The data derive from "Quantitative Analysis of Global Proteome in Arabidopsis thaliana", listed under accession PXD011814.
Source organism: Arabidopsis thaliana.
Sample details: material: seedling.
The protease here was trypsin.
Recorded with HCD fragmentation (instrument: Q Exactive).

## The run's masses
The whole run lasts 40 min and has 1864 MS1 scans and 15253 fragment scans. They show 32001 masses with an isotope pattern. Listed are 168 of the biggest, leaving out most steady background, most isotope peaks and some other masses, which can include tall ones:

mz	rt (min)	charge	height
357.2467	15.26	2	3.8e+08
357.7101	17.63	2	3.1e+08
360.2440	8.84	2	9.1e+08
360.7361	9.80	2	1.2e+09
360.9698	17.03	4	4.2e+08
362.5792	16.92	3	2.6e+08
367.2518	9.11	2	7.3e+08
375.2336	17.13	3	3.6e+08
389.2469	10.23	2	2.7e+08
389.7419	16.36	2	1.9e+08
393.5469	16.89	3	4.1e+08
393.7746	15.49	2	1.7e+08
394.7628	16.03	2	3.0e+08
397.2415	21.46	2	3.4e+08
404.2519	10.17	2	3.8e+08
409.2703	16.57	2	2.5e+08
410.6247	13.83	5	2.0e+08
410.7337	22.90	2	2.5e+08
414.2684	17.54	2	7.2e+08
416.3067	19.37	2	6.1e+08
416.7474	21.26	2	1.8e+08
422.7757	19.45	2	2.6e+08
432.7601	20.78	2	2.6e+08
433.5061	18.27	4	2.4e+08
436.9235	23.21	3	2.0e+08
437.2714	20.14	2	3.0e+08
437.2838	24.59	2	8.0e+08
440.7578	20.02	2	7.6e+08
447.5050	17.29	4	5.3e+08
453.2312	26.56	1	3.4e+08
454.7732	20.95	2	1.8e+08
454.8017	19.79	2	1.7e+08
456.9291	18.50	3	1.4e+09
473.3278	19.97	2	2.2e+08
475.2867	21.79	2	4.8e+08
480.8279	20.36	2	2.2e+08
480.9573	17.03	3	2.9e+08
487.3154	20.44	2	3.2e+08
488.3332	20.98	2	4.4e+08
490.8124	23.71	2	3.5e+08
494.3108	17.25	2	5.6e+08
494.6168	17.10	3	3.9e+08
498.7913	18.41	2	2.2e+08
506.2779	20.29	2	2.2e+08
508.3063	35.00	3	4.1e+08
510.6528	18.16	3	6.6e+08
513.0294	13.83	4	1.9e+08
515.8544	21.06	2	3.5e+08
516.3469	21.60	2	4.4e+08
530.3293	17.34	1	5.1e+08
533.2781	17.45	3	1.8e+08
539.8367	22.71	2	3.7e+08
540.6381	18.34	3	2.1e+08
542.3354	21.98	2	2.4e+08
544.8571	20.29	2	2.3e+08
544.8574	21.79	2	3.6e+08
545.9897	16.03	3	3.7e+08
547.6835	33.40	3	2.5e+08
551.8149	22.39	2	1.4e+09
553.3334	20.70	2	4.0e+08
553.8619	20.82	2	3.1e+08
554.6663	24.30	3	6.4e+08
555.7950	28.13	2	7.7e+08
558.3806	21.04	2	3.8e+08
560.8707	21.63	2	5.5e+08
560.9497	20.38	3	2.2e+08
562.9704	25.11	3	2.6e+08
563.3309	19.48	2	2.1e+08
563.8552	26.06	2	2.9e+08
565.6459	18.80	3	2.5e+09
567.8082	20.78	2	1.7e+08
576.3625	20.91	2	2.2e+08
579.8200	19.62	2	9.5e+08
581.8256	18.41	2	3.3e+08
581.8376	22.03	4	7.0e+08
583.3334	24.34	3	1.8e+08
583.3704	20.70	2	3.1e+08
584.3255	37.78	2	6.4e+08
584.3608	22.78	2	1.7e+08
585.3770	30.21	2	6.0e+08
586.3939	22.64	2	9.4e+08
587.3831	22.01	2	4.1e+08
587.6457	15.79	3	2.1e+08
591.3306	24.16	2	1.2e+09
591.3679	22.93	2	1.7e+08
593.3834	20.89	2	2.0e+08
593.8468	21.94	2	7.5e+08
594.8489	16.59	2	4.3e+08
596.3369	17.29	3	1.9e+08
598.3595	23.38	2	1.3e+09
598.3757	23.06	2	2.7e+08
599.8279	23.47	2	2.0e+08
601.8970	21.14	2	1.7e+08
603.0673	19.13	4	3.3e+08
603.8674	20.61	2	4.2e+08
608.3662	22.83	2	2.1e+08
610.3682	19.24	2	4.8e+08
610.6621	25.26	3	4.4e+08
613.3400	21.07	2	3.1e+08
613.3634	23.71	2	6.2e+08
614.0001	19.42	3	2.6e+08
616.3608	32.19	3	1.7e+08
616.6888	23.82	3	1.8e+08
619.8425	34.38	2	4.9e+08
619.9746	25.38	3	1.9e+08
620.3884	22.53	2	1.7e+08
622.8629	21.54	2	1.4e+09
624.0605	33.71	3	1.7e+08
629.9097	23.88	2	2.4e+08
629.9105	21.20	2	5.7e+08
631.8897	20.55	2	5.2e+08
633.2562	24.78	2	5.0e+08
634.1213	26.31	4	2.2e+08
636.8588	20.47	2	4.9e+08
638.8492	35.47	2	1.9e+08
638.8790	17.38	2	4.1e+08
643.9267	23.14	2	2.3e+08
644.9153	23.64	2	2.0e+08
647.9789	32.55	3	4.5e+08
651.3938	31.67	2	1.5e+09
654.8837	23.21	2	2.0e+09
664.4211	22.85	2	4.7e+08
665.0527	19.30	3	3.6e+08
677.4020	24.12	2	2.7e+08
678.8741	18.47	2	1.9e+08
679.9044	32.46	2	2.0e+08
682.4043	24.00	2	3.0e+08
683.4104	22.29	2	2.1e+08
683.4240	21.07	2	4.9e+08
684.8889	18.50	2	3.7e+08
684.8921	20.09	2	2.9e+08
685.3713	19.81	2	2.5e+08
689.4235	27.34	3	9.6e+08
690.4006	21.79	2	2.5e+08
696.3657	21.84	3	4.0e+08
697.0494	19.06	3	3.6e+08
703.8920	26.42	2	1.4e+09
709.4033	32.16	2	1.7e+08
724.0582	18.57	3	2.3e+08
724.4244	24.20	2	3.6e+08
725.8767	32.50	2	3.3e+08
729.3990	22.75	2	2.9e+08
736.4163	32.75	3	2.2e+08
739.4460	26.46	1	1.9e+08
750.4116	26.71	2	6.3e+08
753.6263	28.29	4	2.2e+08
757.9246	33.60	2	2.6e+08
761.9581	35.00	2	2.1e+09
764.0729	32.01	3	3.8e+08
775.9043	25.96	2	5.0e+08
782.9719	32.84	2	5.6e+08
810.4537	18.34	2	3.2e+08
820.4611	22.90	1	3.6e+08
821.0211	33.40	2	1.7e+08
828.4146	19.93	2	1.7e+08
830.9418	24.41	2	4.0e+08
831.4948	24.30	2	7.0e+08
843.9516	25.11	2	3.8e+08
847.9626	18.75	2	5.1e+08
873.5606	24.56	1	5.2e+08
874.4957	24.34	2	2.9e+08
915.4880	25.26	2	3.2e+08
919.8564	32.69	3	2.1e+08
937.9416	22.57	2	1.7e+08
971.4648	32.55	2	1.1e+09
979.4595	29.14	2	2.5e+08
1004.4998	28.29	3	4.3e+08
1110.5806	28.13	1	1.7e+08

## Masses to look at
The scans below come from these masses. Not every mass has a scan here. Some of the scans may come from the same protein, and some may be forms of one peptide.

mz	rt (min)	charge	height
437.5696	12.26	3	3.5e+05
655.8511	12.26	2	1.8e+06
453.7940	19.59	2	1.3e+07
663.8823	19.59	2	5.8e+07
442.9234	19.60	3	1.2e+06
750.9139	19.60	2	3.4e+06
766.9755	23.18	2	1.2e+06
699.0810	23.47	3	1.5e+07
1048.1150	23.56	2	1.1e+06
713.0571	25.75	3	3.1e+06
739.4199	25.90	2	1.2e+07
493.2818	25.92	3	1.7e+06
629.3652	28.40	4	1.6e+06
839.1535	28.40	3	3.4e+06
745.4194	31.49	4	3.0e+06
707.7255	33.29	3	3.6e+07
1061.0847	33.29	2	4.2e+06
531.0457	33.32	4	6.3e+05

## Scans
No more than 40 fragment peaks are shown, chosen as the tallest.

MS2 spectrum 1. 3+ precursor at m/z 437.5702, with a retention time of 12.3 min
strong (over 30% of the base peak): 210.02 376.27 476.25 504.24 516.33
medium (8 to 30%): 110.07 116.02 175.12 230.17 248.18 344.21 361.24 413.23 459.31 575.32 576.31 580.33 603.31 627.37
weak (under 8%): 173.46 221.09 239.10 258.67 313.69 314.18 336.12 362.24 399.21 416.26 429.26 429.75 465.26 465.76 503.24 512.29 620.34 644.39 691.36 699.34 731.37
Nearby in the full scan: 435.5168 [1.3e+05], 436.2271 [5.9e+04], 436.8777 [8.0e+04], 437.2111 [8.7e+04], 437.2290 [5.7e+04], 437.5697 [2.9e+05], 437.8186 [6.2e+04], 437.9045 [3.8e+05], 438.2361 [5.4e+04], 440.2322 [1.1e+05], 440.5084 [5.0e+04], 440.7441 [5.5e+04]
Top candidate: (+229.16)-GGC(+57.02)VQGM(+15.99)K(+229.16) (99%)
From: Early nodulin-like protein 19 (ENODL19, Q9STZ8)
Labelled peaks: tag ion 230.17, b2+ 344.21, y1+ 376.27, y2-CH4SO+ 459.31, a3+ 476.25, b3+ 504.24, y3-CH4SO+ 516.33, a4+ 575.32, y3+ 580.33, b4+ 603.31, y4-CH4SO+ 644.39, y4-NH3+ 691.36, b5+ 731.37

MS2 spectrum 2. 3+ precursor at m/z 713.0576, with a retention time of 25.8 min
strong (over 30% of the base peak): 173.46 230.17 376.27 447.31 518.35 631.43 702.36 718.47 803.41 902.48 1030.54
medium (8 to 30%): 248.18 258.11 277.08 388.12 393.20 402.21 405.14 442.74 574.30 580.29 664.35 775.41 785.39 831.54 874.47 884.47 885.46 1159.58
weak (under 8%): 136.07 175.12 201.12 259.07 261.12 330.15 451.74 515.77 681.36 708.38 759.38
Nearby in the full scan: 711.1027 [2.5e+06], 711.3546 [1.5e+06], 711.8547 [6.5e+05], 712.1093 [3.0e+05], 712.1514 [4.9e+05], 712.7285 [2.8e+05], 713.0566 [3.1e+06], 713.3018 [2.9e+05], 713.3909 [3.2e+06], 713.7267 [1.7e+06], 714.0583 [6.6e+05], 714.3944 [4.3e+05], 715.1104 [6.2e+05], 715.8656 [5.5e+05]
Top candidate: (+229.16)-TNEQTVQEM(+15.99)LSLAAK(+229.16) (99%)
From: 26S proteasome non-ATPase regulatory subunit 14 homolog (RPN11, Q9LT08)
Labelled peaks: int. TV 201.12, tag ion 230.17, int. EQ 258.11, int. EM(+15.99)-H2O 259.07, int. M(+15.99)L 261.12, int. EM(+15.99) 277.08, y1+ 376.27, int. QEM(+15.99) 405.14, y2+ 447.31, y3+ 518.35, b3+ 574.30, y4+ 631.43, b4+ 702.36, y5+ 718.47, b5-H2O+ 785.39, b5+ 803.41, y6+ 831.54, b6-H2O+ 884.47, b6-NH3+ 885.46, b6+ 902.48, b7+ 1030.54, b8+ 1159.58

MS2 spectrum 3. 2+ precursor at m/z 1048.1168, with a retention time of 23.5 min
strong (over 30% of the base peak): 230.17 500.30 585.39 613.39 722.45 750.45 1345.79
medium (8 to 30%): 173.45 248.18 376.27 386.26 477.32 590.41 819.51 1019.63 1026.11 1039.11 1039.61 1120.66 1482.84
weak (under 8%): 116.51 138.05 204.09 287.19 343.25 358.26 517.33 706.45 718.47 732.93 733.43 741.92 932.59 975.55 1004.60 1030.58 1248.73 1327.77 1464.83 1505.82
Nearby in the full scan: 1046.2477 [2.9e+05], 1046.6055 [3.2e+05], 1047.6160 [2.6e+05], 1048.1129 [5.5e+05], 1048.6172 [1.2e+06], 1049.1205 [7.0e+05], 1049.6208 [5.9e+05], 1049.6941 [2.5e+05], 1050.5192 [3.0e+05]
Top candidate: (+229.16)-GVNLHPQTSLTQLTK(+229.16) (99%)
From: Glutathione reductase, cytosolic (At3g24170, P48641)
Labelled peaks: tag ion 230.17, b1+ 287.19, a2+ 358.26, y1+ 376.27, b2+ 386.26, y2+ 477.32, b3+ 500.30, a4+ 585.39, b4+ 613.39, y4+ 718.47, a5+ 722.45, y11-H2O++ 732.93, y11-H2O++ M+1 733.43, y11++ 741.92, b5+ 750.45, y5+ 819.51, y6+ 932.59, b7+ 975.55, y7+ 1019.63, precursor-H2O++ 1039.11, precursor-NH3++ 1039.61, y9+ 1248.73, y10-H2O+ 1327.77, y10+ 1345.79, y11-H2O+ 1464.83, y11+ 1482.84, b12+ 1505.82

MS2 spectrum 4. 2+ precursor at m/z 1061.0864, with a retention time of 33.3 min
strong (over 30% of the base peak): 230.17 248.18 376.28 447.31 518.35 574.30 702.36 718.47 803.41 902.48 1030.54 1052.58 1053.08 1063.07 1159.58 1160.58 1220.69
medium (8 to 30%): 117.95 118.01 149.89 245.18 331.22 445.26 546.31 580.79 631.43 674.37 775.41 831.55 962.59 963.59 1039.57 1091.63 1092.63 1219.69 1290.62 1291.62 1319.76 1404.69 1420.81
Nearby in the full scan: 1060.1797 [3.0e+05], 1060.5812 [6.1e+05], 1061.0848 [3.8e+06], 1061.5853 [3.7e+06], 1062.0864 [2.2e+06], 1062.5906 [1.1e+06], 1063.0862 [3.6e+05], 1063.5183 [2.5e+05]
Compared with scan 2, this peptide measures about 15.99 Da lighter. The peaks in common include that scan's b7+, b8+, y1+, y2+, y3+, y4+, y5+ and y6+.
Top candidate: (+229.16)-TNEQTVQEMLSLAAK(+229.16) (99%)
From: 26S proteasome non-ATPase regulatory subunit 14 homolog (RPN11, Q9LT08)
Labelled peaks: tag ion 230.17, b1+ 331.22, y1+ 376.28, b2+ 445.26, y2+ 447.31, y3+ 518.35, a3+ 546.31, b3+ 574.30, y4+ 631.43, a4+ 674.37, b4+ 702.36, y5+ 718.47, a5+ 775.41, b5+ 803.41, y6+ 831.55, b6+ 902.48, y7+ 962.59, y7+ M+1 963.59, b7+ 1030.54, y8+ 1091.63, b8+ 1159.58, b8+ M+1 1160.58, y9+ 1219.69, b9+ 1290.62

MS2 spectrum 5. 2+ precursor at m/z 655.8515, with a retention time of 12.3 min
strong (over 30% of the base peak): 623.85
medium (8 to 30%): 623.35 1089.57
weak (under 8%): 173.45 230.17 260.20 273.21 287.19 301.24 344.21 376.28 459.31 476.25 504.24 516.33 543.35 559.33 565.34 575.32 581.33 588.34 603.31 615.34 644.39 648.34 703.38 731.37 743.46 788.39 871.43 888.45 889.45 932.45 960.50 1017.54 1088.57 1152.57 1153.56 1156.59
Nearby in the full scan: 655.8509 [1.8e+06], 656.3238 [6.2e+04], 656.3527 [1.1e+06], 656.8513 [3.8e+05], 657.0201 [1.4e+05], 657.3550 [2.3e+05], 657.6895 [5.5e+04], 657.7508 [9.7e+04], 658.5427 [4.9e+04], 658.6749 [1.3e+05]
Same neutral mass as scan 1, at another charge and at about the same time. Recurring here: that scan's b2+, b3+, b4+, b5+ and y1+.
Top candidate: (+229.16)-GGC(+57.02)VQGM(+15.99)K(+229.16) (90%)
From: Early nodulin-like protein 19 (ENODL19, Q9STZ8)
Labelled peaks: tag ion 230.17, b1+ 287.19, b2+ 344.21, y1+ 376.28, y2-CH4SO+ 459.31, a3+ 476.25, b3+ 504.24, y3-CH4SO+ 516.33, a4+ 575.32, b4+ 603.31, precursor-CH4SO++ 623.85, y4-CH4SO+ 644.39, a5+ 703.38, b5+ 731.37, y5-CH4SO+ 743.46, b6+ 788.39, b7-CH4SO+ 871.43

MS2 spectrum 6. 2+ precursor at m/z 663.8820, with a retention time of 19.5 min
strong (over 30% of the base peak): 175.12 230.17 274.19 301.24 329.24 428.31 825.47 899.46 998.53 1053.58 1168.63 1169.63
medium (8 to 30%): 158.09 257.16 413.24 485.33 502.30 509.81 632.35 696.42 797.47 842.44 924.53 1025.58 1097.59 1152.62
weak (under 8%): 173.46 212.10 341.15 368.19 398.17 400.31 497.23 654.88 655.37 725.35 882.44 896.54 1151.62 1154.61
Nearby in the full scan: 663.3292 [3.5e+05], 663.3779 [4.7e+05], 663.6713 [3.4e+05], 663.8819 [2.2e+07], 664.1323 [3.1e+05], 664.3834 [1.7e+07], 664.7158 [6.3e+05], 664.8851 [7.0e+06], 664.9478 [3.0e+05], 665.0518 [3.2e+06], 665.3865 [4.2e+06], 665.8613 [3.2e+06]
Top candidate: (+229.16)-VVGPNEVEVR (99%)
From: Glutathione reductase, cytosolic (At3g24170, P48641)
Labelled peaks: y1-NH3+ 158.09, y1+ 175.12, int. PN 212.10, tag ion 230.17, y2-NH3+ 257.16, y2+ 274.19, a1+ 301.24, b1+ 329.24, int. PNE 341.15, int. VGPN 368.19, int. GPNE 398.17, a2+ 400.31, b2+ 428.31, b3+ 485.33, y4+ 502.30, precursor-H2O++ 654.88, precursor-NH3++ 655.37, b5+ 696.42, a6+ 797.47, b6+ 825.47, y7+ 842.44, y8-NH3+ 882.44, a7+ 896.54, y8+ 899.46, b7+ 924.53, y9+ 998.53, a8+ 1025.58, b8+ 1053.58

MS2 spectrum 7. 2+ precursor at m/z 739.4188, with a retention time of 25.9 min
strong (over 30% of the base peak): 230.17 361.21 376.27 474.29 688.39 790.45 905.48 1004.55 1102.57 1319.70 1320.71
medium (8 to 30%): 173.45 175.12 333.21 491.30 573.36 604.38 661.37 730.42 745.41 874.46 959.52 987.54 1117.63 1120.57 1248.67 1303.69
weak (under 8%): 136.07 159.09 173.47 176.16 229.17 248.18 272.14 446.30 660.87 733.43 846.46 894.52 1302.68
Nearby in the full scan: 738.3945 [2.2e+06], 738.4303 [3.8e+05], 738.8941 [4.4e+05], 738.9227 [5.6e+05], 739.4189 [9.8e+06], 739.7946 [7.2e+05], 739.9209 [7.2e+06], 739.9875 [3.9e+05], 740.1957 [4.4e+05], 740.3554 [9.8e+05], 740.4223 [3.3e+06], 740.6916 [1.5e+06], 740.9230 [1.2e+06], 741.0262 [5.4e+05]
Top candidate: (+229.16)-MLVDGEIDK(+229.16) (99%)
From: Glutathione reductase, cytosolic (At3g24170, P48641)
Labelled peaks: tag ion 230.17, a1+ 333.21, b1+ 361.21, y1+ 376.27, a2+ 446.30, b2+ 474.29, y2+ 491.30, b3+ 573.36, y3+ 604.38, b4+ 688.39, precursor-H2O++ 730.42, y4+ 733.43, b5+ 745.41, y5+ 790.45, a6+ 846.46, b6+ 874.46, y6+ 905.48, b7+ 987.54, y7+ 1004.55, b8+ 1102.57, y8+ 1117.63

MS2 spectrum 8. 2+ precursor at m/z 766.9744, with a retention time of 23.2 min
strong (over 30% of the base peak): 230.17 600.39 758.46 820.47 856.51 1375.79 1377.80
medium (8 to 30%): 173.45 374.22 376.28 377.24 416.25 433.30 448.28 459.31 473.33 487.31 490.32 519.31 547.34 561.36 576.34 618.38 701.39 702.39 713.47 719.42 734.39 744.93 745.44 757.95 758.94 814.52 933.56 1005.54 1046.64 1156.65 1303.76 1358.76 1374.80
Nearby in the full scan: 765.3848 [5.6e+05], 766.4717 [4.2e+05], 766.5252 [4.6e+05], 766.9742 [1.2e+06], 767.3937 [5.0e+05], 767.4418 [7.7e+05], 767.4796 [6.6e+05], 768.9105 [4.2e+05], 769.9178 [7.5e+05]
Top candidate: (+229.16)-GSILITTANGK(+229.16) (99%)
From: Enoyl-CoA delta isomerase 2, peroxisomal (ECI2, O23299)
Labelled peaks: tag ion 230.17, b2+ 374.22, y1+ 376.28, y2+ 433.30, a3+ 459.31, b3+ 487.31, y3+ 547.34, b4+ 600.39, y4+ 618.38, y5-NH3+ 702.39, b5+ 713.47, y5+ 719.42, precursor-NH3++ 758.46, b6+ 814.52, y6+ 820.47, y7+ 933.56, y8+ 1046.64

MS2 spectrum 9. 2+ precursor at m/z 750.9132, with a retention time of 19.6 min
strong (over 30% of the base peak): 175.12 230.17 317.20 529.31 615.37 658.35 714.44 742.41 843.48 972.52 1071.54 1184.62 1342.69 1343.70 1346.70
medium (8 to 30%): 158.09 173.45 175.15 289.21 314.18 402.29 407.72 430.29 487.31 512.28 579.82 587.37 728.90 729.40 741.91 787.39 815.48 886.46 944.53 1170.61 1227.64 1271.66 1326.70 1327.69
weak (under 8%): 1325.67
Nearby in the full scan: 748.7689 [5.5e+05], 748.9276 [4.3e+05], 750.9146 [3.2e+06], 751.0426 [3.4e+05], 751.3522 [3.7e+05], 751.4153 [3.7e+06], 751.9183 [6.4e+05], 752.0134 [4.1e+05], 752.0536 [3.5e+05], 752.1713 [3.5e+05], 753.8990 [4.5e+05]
Top candidate: (+229.16)-SLGQVEEPTGVR (99%)
From: Protein disulfide-isomerase 5-2 (PDIL5-2, Q94F09)
Labelled peaks: y1-NH3+ 158.09, y1+ 175.12, tag ion 230.17, a1+ 289.21, y3-NH3+ 314.18, b1+ 317.20, a2+ 402.29, b2+ 430.29, b3+ 487.31, y5-NH3+ 512.28, y5+ 529.31, a4+ 587.37, b4+ 615.37, y6+ 658.35, b5+ 714.44, precursor-H2O++ 741.91, precursor-NH3++ 742.41, y7+ 787.39, a6+ 815.48, b6+ 843.48, y8+ 886.46, a7+ 944.53, b7+ 972.52, y10+ 1071.54, b9+ 1170.61, y11+ 1184.62, b10+ 1227.64, b11+ 1326.70

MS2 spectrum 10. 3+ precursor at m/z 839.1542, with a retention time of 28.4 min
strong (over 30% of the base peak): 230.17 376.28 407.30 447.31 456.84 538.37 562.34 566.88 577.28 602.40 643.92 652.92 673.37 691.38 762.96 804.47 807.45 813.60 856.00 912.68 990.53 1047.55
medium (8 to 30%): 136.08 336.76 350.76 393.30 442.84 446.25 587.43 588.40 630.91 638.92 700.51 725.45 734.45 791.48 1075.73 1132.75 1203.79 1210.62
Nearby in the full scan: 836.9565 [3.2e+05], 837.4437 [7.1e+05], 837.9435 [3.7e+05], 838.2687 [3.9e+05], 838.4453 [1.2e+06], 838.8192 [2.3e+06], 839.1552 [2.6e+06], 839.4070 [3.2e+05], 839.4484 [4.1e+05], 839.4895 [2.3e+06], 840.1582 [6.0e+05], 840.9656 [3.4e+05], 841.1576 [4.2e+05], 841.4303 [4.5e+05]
Top candidate: (+229.16)-K(+229.16)ILVYGATYGGELEDAK(+229.16) picked at isotope +1 (99%)
From: Glutathione reductase, cytosolic (At3g24170, P48641)
Labelled peaks: imm Y 136.08, tag ion 230.17, b2++ 350.76, y1+ 376.28, b3++ 407.30, y2+ 447.31, b4++ 456.84, b5++ 538.37, y3+ 562.34, b6++ 566.88, b1+ 587.43, b7++ 602.40, b8-H2O++ 643.92, b8++ 652.92, y4-H2O+ 673.37, y4+ 691.38, b2+ 700.51, b9-H2O++ 725.45, b9++ 734.45, b10++ 762.96, b11++ 791.48, y5+ 804.47, b3+ 813.60, b12++ 856.00, y7+ 990.53, y8+ 1047.55, b5+ 1075.73, b6+ 1132.75, b7+ 1203.79, y9+ 1210.62

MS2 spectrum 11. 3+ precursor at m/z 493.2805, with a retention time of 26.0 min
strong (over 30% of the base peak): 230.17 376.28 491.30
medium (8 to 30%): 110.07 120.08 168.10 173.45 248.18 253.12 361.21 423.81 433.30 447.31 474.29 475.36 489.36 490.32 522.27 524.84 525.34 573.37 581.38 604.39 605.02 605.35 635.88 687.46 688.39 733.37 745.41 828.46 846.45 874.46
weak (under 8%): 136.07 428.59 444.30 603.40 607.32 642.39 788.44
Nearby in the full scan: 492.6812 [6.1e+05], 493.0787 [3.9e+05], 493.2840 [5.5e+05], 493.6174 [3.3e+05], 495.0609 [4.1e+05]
The same neutral mass as scan 7, in a different charge state and at about the same time. Recurring here: that scan's b2+, b3+, b4+, b5+, b6+, y1+, y2+ and y3+.
Top candidate: (+229.16)-MLVDGEIDK(+229.16) (99%)
From: Glutathione reductase, cytosolic (At3g24170, P48641)
Labelled peaks: tag ion 230.17, b1+ 361.21, y1+ 376.28, b2+ 474.29, y2+ 491.30, b3+ 573.37, y3+ 604.39, b4+ 688.39, b5+ 745.41, b6+ 874.46

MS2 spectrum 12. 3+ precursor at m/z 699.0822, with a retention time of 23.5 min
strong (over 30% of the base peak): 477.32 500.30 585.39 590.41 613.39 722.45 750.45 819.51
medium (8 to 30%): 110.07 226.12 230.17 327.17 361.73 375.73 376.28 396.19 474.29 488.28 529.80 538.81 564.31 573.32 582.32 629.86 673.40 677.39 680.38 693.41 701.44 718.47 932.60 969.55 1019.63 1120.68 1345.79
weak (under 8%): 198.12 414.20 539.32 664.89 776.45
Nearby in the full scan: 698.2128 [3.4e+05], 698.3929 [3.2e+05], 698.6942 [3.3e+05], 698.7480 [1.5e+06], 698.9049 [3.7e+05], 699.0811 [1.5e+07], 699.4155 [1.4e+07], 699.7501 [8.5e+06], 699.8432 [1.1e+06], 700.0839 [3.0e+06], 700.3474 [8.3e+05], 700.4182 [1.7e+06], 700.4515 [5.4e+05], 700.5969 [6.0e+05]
Same neutral mass as scan 3, at another charge and at about the same time. Shared peaks include that scan's b5+, y1+, y2+, y4+, y5+, y6+, y7+ and y10+.
Top candidate: (+229.16)-GVNLHPQTSLTQLTK(+229.16) (99%)
From: Glutathione reductase, cytosolic (At3g24170, P48641)
Labelled peaks: imm H 110.07, int. PQ-CO 198.12, int. PQ 226.12, tag ion 230.17, int. PQT 327.17, b5++ 375.73, y1+ 376.28, int. PQTS 414.20, y2+ 477.32, b7++ 488.28, b3+ 500.30, b8-H2O++ 529.80, b8++ 538.81, b9-H2O++ 573.32, b9++ 582.32, a4+ 585.39, y3+ 590.41, b4+ 613.39, b10-H2O++ 629.86, y10-NH3++ 664.89, y10++ 673.40, b11-H2O++ 680.38, precursor-NH3+++ 693.41, y4-NH3+ 701.44, y4+ 718.47, a5+ 722.45, b5+ 750.45, y5+ 819.51, y6+ 932.60, y7+ 1019.63, y8+ 1120.68, y10+ 1345.79

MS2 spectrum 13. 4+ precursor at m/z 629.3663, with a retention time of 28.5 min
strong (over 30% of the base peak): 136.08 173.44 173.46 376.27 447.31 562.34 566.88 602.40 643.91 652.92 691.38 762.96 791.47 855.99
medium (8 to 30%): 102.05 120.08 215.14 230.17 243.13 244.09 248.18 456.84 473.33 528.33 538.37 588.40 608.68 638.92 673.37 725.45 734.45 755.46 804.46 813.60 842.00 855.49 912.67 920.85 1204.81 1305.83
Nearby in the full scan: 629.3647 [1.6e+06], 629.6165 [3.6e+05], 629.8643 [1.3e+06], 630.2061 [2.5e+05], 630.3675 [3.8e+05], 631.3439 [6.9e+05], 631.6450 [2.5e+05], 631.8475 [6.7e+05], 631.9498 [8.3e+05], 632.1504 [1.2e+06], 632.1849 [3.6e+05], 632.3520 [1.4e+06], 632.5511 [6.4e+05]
Top candidate: (+229.16)-K(+229.16)ILVYGATYGGELEDAK(+229.16) (99%)
From: Glutathione reductase, cytosolic (At3g24170, P48641)
Labelled peaks: imm E 102.05, imm Y 136.08, int. EL-CO 215.14, tag ion 230.17, int. EL 243.13, y1+ 376.27, y2+ 447.31, b4++ 456.84, b5++ 538.37, y3+ 562.34, b6++ 566.88, b7++ 602.40, b8-H2O++ 643.91, b8++ 652.92, y4-H2O+ 673.37, y4+ 691.38, b9-H2O++ 725.45, b9++ 734.45, b10++ 762.96, b11++ 791.47, y5+ 804.46, b3+ 813.60, b12++ 855.99, b4+ 912.67

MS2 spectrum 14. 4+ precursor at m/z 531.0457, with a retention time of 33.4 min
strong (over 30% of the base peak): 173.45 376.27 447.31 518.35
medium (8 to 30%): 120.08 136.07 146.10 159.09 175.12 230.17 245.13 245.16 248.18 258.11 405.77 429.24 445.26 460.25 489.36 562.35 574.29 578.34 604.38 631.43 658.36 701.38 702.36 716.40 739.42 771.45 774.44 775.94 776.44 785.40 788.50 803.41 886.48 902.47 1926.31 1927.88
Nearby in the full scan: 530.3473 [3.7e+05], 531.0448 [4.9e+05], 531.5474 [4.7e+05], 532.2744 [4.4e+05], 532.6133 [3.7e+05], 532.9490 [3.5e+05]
Same neutral mass as scan 4, at another charge and at about the same time. Recurring here: that scan's b3+, b4+, b5+, b6+, y1+, y2+, y3+ and y4+.
Top candidate: (+229.16)-TNEQTVQEMLSLAAK(+229.16) (99%)
From: 26S proteasome non-ATPase regulatory subunit 14 homolog (RPN11, Q9LT08)
Labelled peaks: tag ion 230.17, int. EQ 258.11, y1+ 376.27, b2+ 445.26, y2+ 447.31, y3+ 518.35, b3+ 574.29, y4+ 631.43, b4+ 702.36, y12++ 774.44, b5-H2O+ 785.40, b5+ 803.41, b6+ 902.47

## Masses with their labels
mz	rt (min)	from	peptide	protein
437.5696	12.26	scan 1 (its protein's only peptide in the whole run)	(+229.16)-GGC(+57.02)VQGM(+15.99)K(+229.16)	ENODL19 (rests on one peptide)
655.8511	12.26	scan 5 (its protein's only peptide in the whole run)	(+229.16)-GGC(+57.02)VQGM(+15.99)K(+229.16)	ENODL19 (rests on one peptide)
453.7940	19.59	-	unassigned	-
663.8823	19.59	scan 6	(+229.16)-VVGPNEVEVR	At3g24170
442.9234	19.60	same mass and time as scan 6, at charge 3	(+229.16)-VVGPNEVEVR	At3g24170
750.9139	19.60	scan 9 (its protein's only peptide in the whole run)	(+229.16)-SLGQVEEPTGVR	PDIL5-2 (rests on one peptide)
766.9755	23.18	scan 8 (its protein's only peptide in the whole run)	(+229.16)-GSILITTANGK(+229.16)	ECI2 (rests on one peptide)
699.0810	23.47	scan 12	(+229.16)-GVNLHPQTSLTQLTK(+229.16)	At3g24170
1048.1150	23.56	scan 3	(+229.16)-GVNLHPQTSLTQLTK(+229.16)	At3g24170
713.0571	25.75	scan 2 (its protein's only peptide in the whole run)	(+229.16)-TNEQTVQEM(+15.99)LSLAAK(+229.16)	RPN11 (rests on one peptide)
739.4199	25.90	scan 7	(+229.16)-MLVDGEIDK(+229.16)	At3g24170
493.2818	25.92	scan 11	(+229.16)-MLVDGEIDK(+229.16)	At3g24170
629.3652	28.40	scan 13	(+229.16)-K(+229.16)ILVYGATYGGELEDAK(+229.16)	At3g24170
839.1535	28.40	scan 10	(+229.16)-K(+229.16)ILVYGATYGGELEDAK(+229.16) picked at isotope +1	At3g24170
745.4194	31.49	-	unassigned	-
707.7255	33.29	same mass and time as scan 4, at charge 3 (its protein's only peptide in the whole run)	(+229.16)-TNEQTVQEMLSLAAK(+229.16)	RPN11 (rests on one peptide)
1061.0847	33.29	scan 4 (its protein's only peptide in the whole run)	(+229.16)-TNEQTVQEMLSLAAK(+229.16)	RPN11 (rests on one peptide)
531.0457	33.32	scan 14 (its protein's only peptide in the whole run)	(+229.16)-TNEQTVQEMLSLAAK(+229.16)	RPN11 (rests on one peptide)

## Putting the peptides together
- Scans 3, 6, 7, 10, 11, 12 and 13: 4 peptides of Glutathione reductase, cytosolic (At3g24170, P48641). These scans cover residues 5-13, 82-98, 148-157 and 258-272 of its 499 residues.